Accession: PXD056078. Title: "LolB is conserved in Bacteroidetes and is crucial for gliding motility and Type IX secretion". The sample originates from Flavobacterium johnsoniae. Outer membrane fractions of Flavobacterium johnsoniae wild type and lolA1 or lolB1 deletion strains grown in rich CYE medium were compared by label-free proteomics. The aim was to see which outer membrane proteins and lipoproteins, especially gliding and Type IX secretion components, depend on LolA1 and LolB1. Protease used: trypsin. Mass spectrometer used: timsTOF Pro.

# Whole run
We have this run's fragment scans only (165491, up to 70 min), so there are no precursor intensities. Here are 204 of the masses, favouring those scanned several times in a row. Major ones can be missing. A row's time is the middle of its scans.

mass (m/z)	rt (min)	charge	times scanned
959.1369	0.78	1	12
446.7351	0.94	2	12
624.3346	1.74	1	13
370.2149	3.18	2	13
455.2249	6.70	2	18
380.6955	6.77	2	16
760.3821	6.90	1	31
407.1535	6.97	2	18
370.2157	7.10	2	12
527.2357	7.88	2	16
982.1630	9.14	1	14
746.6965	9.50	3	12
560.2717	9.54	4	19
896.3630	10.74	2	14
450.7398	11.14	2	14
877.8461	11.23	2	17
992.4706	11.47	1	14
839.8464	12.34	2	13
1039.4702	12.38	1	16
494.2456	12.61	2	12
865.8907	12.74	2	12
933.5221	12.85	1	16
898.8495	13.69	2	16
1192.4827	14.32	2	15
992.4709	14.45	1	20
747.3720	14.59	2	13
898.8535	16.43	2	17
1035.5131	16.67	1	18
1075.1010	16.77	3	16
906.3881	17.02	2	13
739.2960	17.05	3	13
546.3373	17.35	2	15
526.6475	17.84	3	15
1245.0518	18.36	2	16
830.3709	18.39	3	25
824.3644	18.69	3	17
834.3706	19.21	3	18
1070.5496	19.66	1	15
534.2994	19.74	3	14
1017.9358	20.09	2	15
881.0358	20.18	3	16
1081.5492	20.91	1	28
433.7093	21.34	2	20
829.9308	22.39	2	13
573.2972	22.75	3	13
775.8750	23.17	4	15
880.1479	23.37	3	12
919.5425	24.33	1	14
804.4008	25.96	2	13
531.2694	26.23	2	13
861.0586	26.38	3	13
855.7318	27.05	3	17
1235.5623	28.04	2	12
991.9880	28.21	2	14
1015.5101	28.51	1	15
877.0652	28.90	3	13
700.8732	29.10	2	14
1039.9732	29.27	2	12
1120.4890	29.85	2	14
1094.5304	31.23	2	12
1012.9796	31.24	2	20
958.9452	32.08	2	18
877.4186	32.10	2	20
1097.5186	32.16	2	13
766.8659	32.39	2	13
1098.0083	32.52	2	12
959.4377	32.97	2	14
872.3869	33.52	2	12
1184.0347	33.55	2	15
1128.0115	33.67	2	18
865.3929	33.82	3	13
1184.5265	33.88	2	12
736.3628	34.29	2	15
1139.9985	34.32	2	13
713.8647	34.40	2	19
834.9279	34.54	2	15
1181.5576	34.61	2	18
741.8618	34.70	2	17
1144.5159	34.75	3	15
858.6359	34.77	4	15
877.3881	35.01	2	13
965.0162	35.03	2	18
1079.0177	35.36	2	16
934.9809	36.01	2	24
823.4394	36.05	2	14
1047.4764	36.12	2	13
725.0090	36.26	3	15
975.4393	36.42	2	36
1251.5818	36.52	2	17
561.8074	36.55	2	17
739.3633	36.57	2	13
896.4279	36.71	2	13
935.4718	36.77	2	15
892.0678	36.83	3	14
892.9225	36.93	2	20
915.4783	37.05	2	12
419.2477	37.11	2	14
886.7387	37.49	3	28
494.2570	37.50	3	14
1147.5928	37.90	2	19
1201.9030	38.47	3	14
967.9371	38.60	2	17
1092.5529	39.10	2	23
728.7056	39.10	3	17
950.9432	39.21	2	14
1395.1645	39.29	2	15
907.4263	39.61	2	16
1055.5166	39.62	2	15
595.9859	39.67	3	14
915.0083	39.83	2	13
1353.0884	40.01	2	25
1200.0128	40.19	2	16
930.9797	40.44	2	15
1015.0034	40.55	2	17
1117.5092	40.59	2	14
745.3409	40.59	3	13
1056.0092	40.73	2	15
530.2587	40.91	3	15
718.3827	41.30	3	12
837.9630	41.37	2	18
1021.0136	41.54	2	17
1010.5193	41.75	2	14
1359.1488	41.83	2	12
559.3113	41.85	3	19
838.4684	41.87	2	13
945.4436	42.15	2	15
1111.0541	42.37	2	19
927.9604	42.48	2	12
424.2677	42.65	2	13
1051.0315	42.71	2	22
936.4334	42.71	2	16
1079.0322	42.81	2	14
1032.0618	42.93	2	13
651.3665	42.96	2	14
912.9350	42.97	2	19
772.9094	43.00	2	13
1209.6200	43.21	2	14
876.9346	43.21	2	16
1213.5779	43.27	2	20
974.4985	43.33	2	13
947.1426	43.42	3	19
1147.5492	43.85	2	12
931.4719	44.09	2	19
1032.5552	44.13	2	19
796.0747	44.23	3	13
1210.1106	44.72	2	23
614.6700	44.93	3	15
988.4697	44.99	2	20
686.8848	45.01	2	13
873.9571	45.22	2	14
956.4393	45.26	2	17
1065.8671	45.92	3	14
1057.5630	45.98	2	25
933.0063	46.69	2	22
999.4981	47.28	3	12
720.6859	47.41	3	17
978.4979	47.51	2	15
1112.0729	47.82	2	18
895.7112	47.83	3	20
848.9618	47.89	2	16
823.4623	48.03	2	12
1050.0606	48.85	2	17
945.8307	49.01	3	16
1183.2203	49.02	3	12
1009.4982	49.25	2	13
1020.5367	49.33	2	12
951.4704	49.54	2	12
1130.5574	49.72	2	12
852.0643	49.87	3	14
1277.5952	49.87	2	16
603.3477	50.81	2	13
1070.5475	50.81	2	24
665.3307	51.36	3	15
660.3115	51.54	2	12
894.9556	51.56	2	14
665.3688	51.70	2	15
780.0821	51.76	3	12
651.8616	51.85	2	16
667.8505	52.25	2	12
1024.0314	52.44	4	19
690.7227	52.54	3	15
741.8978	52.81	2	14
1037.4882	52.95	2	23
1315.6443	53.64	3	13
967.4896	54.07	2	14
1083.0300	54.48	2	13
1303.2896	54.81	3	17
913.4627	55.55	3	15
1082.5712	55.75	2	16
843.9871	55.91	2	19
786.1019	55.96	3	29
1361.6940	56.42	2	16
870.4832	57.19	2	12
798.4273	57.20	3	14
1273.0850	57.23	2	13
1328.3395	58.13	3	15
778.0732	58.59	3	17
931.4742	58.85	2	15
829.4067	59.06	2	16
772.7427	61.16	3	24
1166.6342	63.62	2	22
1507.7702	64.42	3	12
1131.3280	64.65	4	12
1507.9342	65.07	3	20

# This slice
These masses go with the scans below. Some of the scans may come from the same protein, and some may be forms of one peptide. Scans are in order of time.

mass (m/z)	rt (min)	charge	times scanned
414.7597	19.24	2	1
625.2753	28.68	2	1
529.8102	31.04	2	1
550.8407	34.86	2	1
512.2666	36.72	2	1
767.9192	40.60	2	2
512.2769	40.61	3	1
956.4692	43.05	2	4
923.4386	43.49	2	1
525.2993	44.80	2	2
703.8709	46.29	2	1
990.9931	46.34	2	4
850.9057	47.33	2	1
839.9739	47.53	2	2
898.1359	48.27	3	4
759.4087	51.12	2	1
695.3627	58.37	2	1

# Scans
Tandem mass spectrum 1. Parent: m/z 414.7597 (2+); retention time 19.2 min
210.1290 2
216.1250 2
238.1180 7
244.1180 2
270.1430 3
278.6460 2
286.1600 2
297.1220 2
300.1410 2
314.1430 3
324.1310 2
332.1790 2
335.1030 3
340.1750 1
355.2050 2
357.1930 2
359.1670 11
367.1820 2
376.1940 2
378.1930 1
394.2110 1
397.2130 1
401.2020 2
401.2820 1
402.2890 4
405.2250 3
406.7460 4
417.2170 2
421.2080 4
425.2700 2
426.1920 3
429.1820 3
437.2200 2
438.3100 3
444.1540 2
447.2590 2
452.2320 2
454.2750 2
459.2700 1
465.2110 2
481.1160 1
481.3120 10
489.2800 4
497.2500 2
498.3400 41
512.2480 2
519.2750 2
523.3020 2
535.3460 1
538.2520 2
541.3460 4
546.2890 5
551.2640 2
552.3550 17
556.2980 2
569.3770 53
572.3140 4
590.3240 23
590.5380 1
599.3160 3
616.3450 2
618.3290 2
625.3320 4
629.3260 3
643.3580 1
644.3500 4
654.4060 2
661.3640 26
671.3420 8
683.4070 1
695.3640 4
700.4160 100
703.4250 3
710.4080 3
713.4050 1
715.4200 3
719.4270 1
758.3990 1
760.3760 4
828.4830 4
Candidates:
1. KMAPILR - 95%
Ion assignments: 401.2820 (y(3)), 498.3400 (y(4)), 569.3770 (y(5)), 700.4160 (y(6)), 654.4060 (b(6)), 481.3120 (y(4)-NH3), 552.3550 (y(5)-NH3), 523.3020 (b(5)-H2O)

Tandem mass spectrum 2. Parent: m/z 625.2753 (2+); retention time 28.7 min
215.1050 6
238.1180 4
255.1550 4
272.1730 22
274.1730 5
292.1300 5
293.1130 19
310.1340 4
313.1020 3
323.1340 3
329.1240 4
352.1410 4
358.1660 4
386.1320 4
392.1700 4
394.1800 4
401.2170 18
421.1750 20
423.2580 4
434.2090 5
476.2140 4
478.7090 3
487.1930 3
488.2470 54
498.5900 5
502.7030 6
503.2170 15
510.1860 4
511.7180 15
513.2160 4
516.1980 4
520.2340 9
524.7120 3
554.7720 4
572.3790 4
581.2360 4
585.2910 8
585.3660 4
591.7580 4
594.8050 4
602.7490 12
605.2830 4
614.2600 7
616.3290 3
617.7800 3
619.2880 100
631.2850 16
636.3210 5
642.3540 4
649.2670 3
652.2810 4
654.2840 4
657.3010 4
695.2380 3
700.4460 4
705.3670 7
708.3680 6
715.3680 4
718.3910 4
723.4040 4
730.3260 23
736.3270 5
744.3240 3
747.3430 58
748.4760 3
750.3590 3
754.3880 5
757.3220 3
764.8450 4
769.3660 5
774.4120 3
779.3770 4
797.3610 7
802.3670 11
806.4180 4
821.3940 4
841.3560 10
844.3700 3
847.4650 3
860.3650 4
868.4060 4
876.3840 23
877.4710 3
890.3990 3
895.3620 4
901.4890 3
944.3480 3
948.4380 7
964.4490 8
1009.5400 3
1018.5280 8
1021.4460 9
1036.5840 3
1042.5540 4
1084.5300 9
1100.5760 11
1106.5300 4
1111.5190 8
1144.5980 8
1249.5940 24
Candidates:
1. [Gln->pyro-Glu]-QVYEQMSEPR - 99%
Ion assignments: 272.1730 (y(2)), 401.2170 (y(3)), 488.2470 (y(4)), 619.2880 (y(5)), 747.3430 (y(6)), 876.3840 (y(7)), 520.2340 (y(8)++), 503.2170 (b(4)), 730.3260 (y(6)-NH3), 1021.4460 (y(8)-H2O), 511.7180 (y(8)-NH3++), 293.1130 (internal YE), 421.1750 (internal YEQ)

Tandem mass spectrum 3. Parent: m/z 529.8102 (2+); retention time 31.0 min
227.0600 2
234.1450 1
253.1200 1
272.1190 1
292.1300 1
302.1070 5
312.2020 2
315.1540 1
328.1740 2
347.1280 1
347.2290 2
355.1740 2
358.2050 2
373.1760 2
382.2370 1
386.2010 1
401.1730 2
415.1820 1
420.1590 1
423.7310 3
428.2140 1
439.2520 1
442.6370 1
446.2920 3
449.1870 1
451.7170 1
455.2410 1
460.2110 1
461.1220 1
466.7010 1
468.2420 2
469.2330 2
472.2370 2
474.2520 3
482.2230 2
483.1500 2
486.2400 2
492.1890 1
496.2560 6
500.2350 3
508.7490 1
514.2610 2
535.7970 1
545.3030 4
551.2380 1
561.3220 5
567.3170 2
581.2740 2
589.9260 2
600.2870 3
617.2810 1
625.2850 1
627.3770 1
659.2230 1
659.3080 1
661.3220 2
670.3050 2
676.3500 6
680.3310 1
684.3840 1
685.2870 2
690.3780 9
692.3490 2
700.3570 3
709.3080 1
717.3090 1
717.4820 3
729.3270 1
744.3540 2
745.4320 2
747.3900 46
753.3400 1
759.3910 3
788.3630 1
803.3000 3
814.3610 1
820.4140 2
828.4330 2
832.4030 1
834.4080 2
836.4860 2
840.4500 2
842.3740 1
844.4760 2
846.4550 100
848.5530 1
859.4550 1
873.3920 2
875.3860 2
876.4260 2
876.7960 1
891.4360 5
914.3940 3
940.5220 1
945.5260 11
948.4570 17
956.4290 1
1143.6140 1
Candidates:
1. IVVGEDVLSK - 99%
Ion assignments: 234.1450 (y(2)), 347.2290 (y(3)), 446.2920 (y(4)), 561.3220 (y(5)), 690.3780 (y(6)), 747.3900 (y(7)), 846.4550 (y(8)), 423.7310 (y(8)++), 945.5260 (y(9))

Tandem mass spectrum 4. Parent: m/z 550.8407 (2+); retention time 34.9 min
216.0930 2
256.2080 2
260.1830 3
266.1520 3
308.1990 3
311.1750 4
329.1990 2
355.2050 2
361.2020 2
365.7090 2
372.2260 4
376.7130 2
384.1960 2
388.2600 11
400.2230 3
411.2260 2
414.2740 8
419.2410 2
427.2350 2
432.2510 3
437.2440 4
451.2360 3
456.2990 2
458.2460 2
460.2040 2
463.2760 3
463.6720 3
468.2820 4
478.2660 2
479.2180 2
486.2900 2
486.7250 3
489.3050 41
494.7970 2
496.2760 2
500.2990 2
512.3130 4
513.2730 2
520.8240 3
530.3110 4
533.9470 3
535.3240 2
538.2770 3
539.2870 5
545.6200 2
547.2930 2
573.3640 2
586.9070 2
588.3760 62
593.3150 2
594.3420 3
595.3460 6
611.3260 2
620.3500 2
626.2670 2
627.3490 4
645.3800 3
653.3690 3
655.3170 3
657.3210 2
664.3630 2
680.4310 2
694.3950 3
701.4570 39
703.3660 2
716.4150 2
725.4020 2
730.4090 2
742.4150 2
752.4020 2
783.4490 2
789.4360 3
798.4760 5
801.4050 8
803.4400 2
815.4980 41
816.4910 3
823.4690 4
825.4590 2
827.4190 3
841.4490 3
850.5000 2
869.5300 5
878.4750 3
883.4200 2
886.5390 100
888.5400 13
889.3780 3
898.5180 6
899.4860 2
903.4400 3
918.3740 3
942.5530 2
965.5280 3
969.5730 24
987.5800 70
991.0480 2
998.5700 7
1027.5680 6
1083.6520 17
Candidates:
1. ITANLVTGALK - 99%
Ion assignments: 388.2600 (y(4)), 489.3050 (y(5)), 588.3760 (y(6)), 701.4570 (y(7)), 815.4980 (y(8)), 886.5390 (y(9)), 987.5800 (y(10)), 400.2230 (b(4)), 798.4760 (y(8)-NH3), 969.5730 (y(10)-H2O), 496.2760 (b(5)-NH3), 595.3460 (b(6)-NH3), 823.4690 (b(9)-H2O), 372.2260 (a(4))

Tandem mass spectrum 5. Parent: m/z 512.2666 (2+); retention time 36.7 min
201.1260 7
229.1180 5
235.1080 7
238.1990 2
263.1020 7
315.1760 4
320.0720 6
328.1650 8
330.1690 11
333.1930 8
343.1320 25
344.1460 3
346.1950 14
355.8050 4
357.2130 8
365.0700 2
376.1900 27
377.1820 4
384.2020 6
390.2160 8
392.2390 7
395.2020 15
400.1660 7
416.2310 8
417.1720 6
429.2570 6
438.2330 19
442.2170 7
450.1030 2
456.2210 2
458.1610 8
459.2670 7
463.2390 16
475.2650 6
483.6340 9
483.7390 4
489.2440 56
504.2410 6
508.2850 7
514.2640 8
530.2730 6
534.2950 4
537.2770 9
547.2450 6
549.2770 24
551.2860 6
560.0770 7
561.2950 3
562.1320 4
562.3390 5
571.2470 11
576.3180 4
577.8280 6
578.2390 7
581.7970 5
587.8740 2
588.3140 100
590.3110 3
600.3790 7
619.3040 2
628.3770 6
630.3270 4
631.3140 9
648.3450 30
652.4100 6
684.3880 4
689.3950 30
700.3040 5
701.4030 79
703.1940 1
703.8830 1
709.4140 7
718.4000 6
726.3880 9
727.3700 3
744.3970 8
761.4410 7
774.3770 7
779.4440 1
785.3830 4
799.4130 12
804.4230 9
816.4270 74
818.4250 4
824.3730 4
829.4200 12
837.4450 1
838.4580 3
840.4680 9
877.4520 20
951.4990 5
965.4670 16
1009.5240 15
Candidates: unknown

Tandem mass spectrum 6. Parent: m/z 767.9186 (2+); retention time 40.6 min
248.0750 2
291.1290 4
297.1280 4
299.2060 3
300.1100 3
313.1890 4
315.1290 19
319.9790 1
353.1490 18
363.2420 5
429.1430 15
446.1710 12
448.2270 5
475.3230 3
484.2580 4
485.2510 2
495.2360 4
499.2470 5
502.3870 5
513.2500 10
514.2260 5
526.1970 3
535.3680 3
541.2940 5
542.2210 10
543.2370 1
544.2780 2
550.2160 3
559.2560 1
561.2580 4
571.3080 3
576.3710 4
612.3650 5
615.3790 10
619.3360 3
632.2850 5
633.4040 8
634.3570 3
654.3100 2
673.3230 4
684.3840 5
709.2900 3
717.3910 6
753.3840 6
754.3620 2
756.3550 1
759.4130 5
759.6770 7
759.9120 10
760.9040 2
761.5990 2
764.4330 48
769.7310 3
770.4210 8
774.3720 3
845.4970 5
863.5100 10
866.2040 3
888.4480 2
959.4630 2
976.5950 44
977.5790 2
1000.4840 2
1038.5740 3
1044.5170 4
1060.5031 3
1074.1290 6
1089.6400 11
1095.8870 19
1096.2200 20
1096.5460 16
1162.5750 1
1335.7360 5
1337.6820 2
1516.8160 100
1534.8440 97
Candidates:
1. QADMLLVMGTISKK - 99%
Ion assignments: 475.3230 (y(4)), 576.3710 (y(5)), 633.4040 (y(6)), 764.4330 (y(7)), 863.5100 (y(8)), 976.5950 (y(9)), 1335.7360 (y(12)), 315.1290 (b(3)), 446.1710 (b(4)), 559.2560 (b(5)), 959.4630 (b(9)), 1060.5031 (b(10)), 615.3790 (y(6)-H2O), 845.4970 (y(8)-H2O), 429.1430 (b(4)-NH3), 542.2210 (b(5)-NH3), 753.3840 (b(7)-H2O), 759.4130 (p-NH3++)

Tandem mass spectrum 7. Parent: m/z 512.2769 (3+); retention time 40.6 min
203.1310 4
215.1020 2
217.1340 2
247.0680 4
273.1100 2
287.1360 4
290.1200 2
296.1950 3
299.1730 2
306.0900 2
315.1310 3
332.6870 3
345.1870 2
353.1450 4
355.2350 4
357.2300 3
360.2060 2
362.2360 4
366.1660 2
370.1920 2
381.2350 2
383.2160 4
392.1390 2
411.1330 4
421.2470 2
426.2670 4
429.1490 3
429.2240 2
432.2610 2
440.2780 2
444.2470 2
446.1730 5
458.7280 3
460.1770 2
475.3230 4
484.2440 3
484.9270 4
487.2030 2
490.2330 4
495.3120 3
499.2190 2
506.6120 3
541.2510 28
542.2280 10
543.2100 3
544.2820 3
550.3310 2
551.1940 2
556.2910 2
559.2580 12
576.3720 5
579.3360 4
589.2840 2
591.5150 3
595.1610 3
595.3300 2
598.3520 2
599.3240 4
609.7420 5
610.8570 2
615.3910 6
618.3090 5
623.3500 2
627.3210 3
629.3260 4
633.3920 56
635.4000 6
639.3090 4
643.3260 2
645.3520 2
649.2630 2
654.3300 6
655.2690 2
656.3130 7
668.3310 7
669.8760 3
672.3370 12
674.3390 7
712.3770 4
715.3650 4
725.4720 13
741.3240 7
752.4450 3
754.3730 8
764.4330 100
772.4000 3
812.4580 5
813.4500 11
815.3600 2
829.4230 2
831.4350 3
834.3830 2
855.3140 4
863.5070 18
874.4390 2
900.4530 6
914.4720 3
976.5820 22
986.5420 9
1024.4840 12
Same neutral mass as scan 6, at another charge and at about the same time. Shared peaks include that scan's b(4), b(5), y(4), y(5), y(6), y(7), y(8) and y(9).
Candidates:
1. QADMLLVMGTISKK - 90%
Ion assignments: 362.2360 (y(3)), 475.3230 (y(4)), 576.3720 (y(5)), 633.3920 (y(6)), 764.4330 (y(7)), 863.5070 (y(8)), 432.2610 (y(8)++), 976.5820 (y(9)), 610.8570 (y(11)++), 315.1310 (b(3)), 446.1730 (b(4)), 559.2580 (b(5)), 672.3370 (b(6)), 615.3910 (y(6)-H2O), 429.1490 (b(4)-NH3), 541.2510 (b(5)-H2O), 542.2280 (b(5)-NH3), 654.3300 (b(6)-H2O), 754.3730 (b(7)-NH3), 287.1360 (a(3)), 506.6120 (p-NH3+++)

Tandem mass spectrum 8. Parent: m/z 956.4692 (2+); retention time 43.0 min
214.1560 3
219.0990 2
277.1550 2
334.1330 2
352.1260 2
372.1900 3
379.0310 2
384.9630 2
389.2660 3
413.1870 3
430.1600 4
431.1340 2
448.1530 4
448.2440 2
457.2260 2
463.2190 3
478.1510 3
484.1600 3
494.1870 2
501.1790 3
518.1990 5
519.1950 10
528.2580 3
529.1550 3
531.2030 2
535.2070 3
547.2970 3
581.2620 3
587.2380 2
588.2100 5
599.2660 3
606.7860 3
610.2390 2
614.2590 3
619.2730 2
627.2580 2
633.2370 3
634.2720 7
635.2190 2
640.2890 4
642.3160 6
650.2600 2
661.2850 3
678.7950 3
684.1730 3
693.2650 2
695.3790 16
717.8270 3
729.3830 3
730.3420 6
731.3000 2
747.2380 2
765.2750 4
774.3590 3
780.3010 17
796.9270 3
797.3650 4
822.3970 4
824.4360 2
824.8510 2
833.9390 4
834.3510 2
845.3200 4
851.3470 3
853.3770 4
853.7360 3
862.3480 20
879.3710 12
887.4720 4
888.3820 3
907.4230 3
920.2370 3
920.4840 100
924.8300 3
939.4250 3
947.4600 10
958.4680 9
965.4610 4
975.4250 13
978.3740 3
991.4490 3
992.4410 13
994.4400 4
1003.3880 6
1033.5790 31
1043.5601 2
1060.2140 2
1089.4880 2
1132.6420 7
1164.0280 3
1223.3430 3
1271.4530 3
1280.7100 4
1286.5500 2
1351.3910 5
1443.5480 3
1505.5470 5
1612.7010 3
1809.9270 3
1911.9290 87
Candidates:
1. NMSDANFVLPGAGSYQIK - 99%
Ion assignments: 695.3790 (y(6)), 920.4840 (y(9)), 1033.5790 (y(10)), 1132.6420 (y(11)), 833.9390 (y(16)++), 448.1530 (b(4)), 519.1950 (b(5)), 633.2370 (b(6)), 780.3010 (b(7)), 879.3710 (b(8)), 992.4410 (b(9)), 1089.4880 (b(10)), 431.1340 (b(4)-NH3), 501.1790 (b(5)-H2O), 862.3480 (b(8)-NH3), 975.4250 (b(9)-NH3), 947.4600 (p-H2O++), 1911.9290 (p)

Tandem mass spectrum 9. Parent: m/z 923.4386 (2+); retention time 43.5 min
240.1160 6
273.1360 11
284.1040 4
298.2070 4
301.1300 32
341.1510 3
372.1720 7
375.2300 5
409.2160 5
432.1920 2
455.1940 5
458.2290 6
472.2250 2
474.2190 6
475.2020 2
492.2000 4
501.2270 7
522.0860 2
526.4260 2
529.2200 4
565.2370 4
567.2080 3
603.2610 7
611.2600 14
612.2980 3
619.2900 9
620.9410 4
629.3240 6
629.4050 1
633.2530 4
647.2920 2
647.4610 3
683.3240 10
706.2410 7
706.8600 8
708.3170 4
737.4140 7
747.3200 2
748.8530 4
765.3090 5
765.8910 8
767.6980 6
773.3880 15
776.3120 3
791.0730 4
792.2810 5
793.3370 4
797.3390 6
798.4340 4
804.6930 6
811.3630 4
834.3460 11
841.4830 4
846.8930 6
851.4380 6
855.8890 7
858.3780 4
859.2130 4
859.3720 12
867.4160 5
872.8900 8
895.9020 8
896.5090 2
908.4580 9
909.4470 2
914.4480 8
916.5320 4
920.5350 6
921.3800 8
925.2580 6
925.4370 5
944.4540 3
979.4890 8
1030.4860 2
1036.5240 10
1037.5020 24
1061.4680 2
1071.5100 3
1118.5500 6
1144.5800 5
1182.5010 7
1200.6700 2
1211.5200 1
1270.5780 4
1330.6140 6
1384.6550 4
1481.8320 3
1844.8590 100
Candidates:
1. NWAQFYGAGNTNFDLK - 99%
Ion assignments: 375.2300 (y(3)), 851.4380 (y(7)), 908.4580 (y(8)), 979.4890 (y(9)), 1036.5240 (y(10)), 773.3880 (y(14)++), 301.1300 (b(2)), 372.1720 (b(3)), 647.2920 (b(5)), 284.1040 (b(2)-NH3), 793.3370 (b(6)-NH3), 921.3800 (b(8)-NH3), 273.1360 (a(2)), 914.4480 (p-H2O++)

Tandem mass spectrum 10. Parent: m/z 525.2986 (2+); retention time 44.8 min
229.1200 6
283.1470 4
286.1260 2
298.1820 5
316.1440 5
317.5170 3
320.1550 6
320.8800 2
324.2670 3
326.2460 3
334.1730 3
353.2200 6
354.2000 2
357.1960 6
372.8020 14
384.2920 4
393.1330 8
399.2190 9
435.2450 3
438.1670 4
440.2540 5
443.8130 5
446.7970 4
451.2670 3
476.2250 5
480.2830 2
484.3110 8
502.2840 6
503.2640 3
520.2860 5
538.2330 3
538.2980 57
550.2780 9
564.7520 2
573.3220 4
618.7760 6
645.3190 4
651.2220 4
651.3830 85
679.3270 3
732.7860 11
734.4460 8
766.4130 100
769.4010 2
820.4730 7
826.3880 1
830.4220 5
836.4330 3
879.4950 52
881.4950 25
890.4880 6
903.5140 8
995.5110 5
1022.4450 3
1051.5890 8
Candidates:
1. GLIDLSLYR - 90%
Ion assignments: 451.2670 (y(3)), 538.2980 (y(4)), 651.3830 (y(5)), 766.4130 (y(6)), 879.4950 (y(7)), 440.2540 (y(7)++), 399.2190 (b(4)), 520.2860 (y(4)-H2O), 229.1200 (internal ID)

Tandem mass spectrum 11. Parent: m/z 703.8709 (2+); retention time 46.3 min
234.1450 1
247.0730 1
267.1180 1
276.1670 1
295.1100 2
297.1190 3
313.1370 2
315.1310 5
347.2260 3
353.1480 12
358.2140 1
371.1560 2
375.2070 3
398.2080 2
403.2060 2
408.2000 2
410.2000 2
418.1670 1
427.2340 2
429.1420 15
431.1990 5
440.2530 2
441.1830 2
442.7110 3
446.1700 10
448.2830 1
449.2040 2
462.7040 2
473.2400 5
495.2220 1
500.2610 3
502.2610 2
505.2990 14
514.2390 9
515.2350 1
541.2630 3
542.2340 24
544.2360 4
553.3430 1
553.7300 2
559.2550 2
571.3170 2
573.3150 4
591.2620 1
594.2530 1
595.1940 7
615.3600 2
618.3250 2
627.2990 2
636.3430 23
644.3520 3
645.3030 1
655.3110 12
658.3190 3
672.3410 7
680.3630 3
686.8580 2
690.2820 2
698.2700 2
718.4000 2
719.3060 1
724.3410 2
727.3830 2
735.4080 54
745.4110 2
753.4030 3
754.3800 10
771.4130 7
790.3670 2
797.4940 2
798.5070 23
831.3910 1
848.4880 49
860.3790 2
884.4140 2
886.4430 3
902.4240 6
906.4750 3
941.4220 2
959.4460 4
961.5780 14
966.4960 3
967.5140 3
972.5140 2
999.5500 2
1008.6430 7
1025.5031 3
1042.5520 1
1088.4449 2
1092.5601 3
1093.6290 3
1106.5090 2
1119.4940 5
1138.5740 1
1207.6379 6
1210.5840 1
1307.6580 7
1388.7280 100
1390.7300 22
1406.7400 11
Compared with scan 7, the neutral mass is about 128.08 Da lighter. Shared peaks include scan 7's b(3), b(4), b(5) and b(6). Shifted by that mass: scan 7's y(5) to 448.2830 (y(4) here), y(6) to 505.2990 (y(5) here), y(7) to 636.3430 (y(6) here), y(8) to 735.4080 (y(7) here), y(9) to 848.4880 (y(8) here).
Candidates:
1. QADMLLVMGTISK - 99%
Ion assignments: 234.1450 (y(2)), 347.2260 (y(3)), 448.2830 (y(4)), 505.2990 (y(5)), 636.3430 (y(6)), 735.4080 (y(7)), 848.4880 (y(8)), 961.5780 (y(9)), 1207.6379 (y(11)), 315.1310 (b(3)), 446.1700 (b(4)), 559.2550 (b(5)), 672.3410 (b(6)), 771.4130 (b(7)), 618.3250 (y(6)-H2O), 297.1190 (b(3)-H2O), 429.1420 (b(4)-NH3), 542.2340 (b(5)-NH3), 655.3110 (b(6)-NH3), 753.4030 (b(7)-H2O), 754.3800 (b(7)-NH3), 1406.7400 (p), 247.0730 (internal DM), 358.2140 (internal MLL), 431.1990 (internal ADML), 473.2400 (internal DMLL)

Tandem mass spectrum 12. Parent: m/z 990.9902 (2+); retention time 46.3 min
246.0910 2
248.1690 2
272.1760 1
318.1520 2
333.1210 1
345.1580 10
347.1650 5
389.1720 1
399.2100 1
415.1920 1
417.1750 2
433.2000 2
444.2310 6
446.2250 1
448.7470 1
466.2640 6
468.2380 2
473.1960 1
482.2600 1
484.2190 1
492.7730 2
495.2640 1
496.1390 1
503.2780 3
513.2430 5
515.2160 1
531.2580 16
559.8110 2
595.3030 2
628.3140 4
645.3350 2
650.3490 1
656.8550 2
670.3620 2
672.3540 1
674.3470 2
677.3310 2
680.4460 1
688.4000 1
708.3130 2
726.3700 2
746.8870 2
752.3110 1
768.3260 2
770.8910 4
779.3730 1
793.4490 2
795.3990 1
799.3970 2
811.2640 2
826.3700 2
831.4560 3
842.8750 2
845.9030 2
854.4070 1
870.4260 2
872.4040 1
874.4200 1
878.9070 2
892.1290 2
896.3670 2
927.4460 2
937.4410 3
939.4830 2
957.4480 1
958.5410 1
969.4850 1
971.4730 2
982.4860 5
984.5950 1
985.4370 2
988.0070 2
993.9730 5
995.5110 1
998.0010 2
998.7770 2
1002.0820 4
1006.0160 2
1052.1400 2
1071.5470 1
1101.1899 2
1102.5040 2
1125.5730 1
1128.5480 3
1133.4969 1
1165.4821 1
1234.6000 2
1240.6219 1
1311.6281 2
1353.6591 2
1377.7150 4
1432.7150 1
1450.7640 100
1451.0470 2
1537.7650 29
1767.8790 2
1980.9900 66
Candidates:
1. VNMVSPPEGLTGEGFFATK - 99%
Ion assignments: 466.2640 (y(4)), 670.3620 (y(6)), 799.3970 (y(7)), 1353.6591 (y(13)), 677.3310 (y(13)++), 1537.7650 (y(15)), 1767.8790 (y(17)), 345.1580 (b(3)), 444.2310 (b(4)), 531.2580 (b(5)), 628.3140 (b(6)), 854.4070 (b(8)), 1125.5730 (b(11)), 1311.6281 (b(13)), 1432.7150 (y(14)-H2O), 513.2430 (b(5)-H2O), 982.4860 (p-NH3++)

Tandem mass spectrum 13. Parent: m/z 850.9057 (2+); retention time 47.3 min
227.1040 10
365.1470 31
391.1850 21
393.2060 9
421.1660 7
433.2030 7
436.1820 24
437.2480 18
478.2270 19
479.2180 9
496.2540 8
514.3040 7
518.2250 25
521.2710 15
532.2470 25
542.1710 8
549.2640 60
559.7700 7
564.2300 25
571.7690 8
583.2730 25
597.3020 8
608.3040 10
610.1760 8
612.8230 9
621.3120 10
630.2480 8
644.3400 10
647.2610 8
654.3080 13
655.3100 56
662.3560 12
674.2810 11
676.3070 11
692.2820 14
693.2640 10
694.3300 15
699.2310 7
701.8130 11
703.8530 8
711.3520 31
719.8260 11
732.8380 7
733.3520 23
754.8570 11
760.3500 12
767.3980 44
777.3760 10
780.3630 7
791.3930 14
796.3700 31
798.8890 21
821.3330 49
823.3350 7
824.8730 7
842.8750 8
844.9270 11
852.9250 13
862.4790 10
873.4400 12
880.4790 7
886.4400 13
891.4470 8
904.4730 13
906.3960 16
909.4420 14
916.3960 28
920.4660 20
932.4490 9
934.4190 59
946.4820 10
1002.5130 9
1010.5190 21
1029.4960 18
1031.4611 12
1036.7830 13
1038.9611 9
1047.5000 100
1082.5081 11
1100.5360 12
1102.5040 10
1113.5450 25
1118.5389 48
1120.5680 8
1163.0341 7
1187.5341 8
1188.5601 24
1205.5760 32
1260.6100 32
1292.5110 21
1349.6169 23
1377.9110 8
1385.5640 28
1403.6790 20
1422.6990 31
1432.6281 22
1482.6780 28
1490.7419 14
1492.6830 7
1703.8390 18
Candidates:
1. SSPEYQELLASYNIS - 99%
Ion assignments: 583.2730 (y(5)), 654.3080 (y(6)), 767.3980 (y(7)), 880.4790 (y(8)), 564.2300 (b(5)), 692.2820 (b(6)), 821.3330 (b(7)), 934.4190 (b(8)), 1047.5000 (b(9)), 1118.5389 (b(10)), 1205.5760 (b(11)), 1482.6780 (b(13)), 478.2270 (y(4)-H2O), 479.2180 (y(4)-NH3), 674.2810 (b(6)-H2O), 916.3960 (b(8)-H2O), 1029.4960 (b(9)-H2O), 1100.5360 (b(10)-H2O), 365.1470 (internal SYN), 436.1820 (internal ASYN), 518.2250 (internal PEYQ), 760.3500 (internal PEYQEL)

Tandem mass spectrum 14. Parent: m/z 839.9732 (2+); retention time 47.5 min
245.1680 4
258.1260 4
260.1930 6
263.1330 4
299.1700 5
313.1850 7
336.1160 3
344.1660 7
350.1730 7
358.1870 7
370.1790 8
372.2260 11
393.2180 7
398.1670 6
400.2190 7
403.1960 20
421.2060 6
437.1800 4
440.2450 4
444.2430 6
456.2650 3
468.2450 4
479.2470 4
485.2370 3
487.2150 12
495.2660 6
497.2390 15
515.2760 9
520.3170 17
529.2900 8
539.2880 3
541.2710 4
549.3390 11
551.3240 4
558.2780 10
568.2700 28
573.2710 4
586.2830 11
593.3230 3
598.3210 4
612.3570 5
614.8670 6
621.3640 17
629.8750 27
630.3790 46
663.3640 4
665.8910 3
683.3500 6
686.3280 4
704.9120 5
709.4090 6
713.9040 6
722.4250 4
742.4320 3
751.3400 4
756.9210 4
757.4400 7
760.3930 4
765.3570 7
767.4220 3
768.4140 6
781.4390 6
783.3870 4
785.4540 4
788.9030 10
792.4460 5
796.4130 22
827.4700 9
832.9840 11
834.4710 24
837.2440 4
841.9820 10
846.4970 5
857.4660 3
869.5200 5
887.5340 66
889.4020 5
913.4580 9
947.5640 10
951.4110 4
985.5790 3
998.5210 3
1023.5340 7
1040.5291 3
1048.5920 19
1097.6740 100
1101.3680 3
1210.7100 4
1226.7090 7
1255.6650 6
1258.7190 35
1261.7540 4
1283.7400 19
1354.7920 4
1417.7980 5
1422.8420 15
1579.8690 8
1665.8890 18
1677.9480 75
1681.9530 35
Candidates:
1. VYSAPITINVTPYLK - 99%
Ion assignments: 260.1930 (y(2)), 520.3170 (y(4)), 621.3640 (y(5)), 834.4710 (y(7)), 947.5640 (y(8)), 1048.5920 (y(9)), 1258.7190 (y(11)), 629.8750 (y(11)++), 1579.8690 (y(14)), 350.1730 (b(3)), 421.2060 (b(4)), 781.4390 (y(14)-H2O++), 403.1960 (b(4)-H2O), 827.4700 (b(8)-H2O)

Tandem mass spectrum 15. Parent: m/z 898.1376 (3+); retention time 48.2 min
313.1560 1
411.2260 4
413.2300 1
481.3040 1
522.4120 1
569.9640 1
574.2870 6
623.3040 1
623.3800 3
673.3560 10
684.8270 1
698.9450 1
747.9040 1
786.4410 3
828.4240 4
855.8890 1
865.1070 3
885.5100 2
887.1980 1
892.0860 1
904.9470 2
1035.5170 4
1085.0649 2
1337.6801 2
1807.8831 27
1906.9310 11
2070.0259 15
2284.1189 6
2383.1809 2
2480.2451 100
Candidates:
1. VIPVDVYVPGC[Carbamidomethyl]PPRPEQIVDGVMR - 90%
Ion assignments: 1807.8831 (y(16)), 2070.0259 (y(18)), 1035.5170 (y(18)++), 2284.1189 (y(20)), 2383.1809 (y(21)), 2480.2451 (y(22)), 623.3800 (b(6)), 786.4410 (b(7)), 885.5100 (b(8)), 411.2260 (internal PVDV), 574.2870 (internal PVDVY), 673.3560 (internal PVDVYV)

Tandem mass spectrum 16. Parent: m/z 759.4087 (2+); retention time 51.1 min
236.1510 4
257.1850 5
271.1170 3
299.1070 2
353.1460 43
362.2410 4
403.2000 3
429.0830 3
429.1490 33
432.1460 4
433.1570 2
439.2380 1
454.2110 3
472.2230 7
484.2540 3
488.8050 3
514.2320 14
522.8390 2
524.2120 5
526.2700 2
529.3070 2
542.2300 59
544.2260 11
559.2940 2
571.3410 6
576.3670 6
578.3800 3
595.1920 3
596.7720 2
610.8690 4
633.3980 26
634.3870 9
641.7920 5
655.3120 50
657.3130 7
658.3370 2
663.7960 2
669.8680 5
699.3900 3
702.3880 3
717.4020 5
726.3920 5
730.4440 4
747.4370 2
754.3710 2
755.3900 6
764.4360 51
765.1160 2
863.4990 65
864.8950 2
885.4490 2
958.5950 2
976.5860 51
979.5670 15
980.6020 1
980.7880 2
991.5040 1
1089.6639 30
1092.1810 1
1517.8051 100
Relative to scan 7, this peptide measures about 17.01 Da lighter. The peaks in common include scan 7's y(3), y(5), y(6), y(7), y(8), y(9) and y(11)++.
Candidates:
1. [Gln->pyro-Glu]-QADMLLVMGTISKK - 99%
Ion assignments: 362.2410 (y(3)), 576.3670 (y(5)), 633.3980 (y(6)), 764.4360 (y(7)), 863.4990 (y(8)), 976.5860 (y(9)), 488.8050 (y(9)++), 1089.6639 (y(10)), 610.8690 (y(11)++), 429.1490 (b(4)), 542.2300 (b(5)), 655.3120 (b(6)), 754.3710 (b(7)), 524.2120 (b(5)-H2O), 514.2320 (a(5)), 726.3920 (a(7)), 1517.8051 (p), 403.2000 (internal MGTI)

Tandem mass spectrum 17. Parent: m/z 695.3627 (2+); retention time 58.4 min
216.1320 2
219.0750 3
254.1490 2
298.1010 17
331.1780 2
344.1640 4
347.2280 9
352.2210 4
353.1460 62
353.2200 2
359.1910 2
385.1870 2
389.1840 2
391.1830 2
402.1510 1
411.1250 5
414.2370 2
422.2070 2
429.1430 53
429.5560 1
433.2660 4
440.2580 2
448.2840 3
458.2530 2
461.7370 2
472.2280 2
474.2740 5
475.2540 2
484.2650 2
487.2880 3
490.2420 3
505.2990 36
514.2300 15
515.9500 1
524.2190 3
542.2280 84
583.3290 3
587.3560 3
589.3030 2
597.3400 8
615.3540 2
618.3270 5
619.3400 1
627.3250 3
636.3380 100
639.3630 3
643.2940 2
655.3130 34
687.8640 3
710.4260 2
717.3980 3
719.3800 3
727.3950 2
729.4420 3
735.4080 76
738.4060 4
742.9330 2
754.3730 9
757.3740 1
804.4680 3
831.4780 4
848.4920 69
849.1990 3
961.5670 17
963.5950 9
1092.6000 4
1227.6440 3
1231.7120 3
Compared with scan 11, this peptide measures about 17.02 Da lighter. Recurring here: that scan's y(3), y(4), y(5), y(6), y(7), y(8) and y(9). Shifted by that mass: scan 11's b(4) to 429.1430, b(5) to 542.2280, b(6) to 655.3130.
Candidates:
1. [Gln->pyro-Glu]-QADMLLVMGTISK - 99%
Ion assignments: 347.2280 (y(3)), 448.2840 (y(4)), 505.2990 (y(5)), 636.3380 (y(6)), 735.4080 (y(7)), 848.4920 (y(8)), 961.5670 (y(9)), 1092.6000 (y(10)), 298.1010 (b(3)), 429.1430 (b(4)), 542.2280 (b(5)), 655.3130 (b(6)), 754.3730 (b(7)), 216.1320 (y(2)-H2O), 487.2880 (y(5)-H2O), 618.3270 (y(6)-H2O), 717.3980 (y(7)-H2O), 524.2190 (b(5)-H2O), 514.2300 (a(5)), 359.1910 (internal GTIS), 389.1840 (internal VMGT)

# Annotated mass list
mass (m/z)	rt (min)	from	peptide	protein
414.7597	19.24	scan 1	KMAPILR	nuoB
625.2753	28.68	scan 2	[Gln->pyro-Glu]-QVYEQMSEPR	nuoB
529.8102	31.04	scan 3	IVVGEDVLSK	SusE outer membrane protein (A0A1M5H7W5)
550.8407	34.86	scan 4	ITANLVTGALK	SusE outer membrane protein (A0A1M5H7W5)
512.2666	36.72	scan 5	not assigned	-
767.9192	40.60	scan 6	QADMLLVMGTISKK	nuoB
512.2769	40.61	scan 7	QADMLLVMGTISKK	nuoB
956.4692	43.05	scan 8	NMSDANFVLPGAGSYQIK	SusE outer membrane protein (A0A1M5H7W5)
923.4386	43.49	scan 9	NWAQFYGAGNTNFDLK	SusE outer membrane protein (A0A1M5H7W5)
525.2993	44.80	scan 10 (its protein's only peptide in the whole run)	GLIDLSLYR	Outer membrane protein beta-barrel domain-containing protein (A5FGC5) (rests on one peptide)
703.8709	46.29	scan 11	QADMLLVMGTISK	nuoB
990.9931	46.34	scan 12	VNMVSPPEGLTGEGFFATK	nuoB
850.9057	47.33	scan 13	SSPEYQELLASYNIS	nuoB
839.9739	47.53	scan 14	VYSAPITINVTPYLK	SusE outer membrane protein (A0A1M5H7W5)
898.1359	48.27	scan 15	VIPVDVYVPGC[Carbamidomethyl]PPRPEQIVDGVMR	nuoB
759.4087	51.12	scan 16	[Gln->pyro-Glu]-QADMLLVMGTISKK	nuoB
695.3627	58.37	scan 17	[Gln->pyro-Glu]-QADMLLVMGTISK	nuoB

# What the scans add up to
- Scans 1, 2, 6, 7, 11, 12, 13, 15, 16 and 17: 7 peptides of NADH-quinone oxidoreductase subunit B (nuoB, A5FKI9). These scans cover residues 6-24, 75-104, 131-154 and 168-182 of its 182 residues.
- Scans 3, 4, 8, 9 and 14: 5 peptides of SusE outer membrane protein (SAMN05444388_101740, A0A1M5H7W5). These scans cover residues 97-106, 142-156, 210-243 and 286-296 of its 360 residues.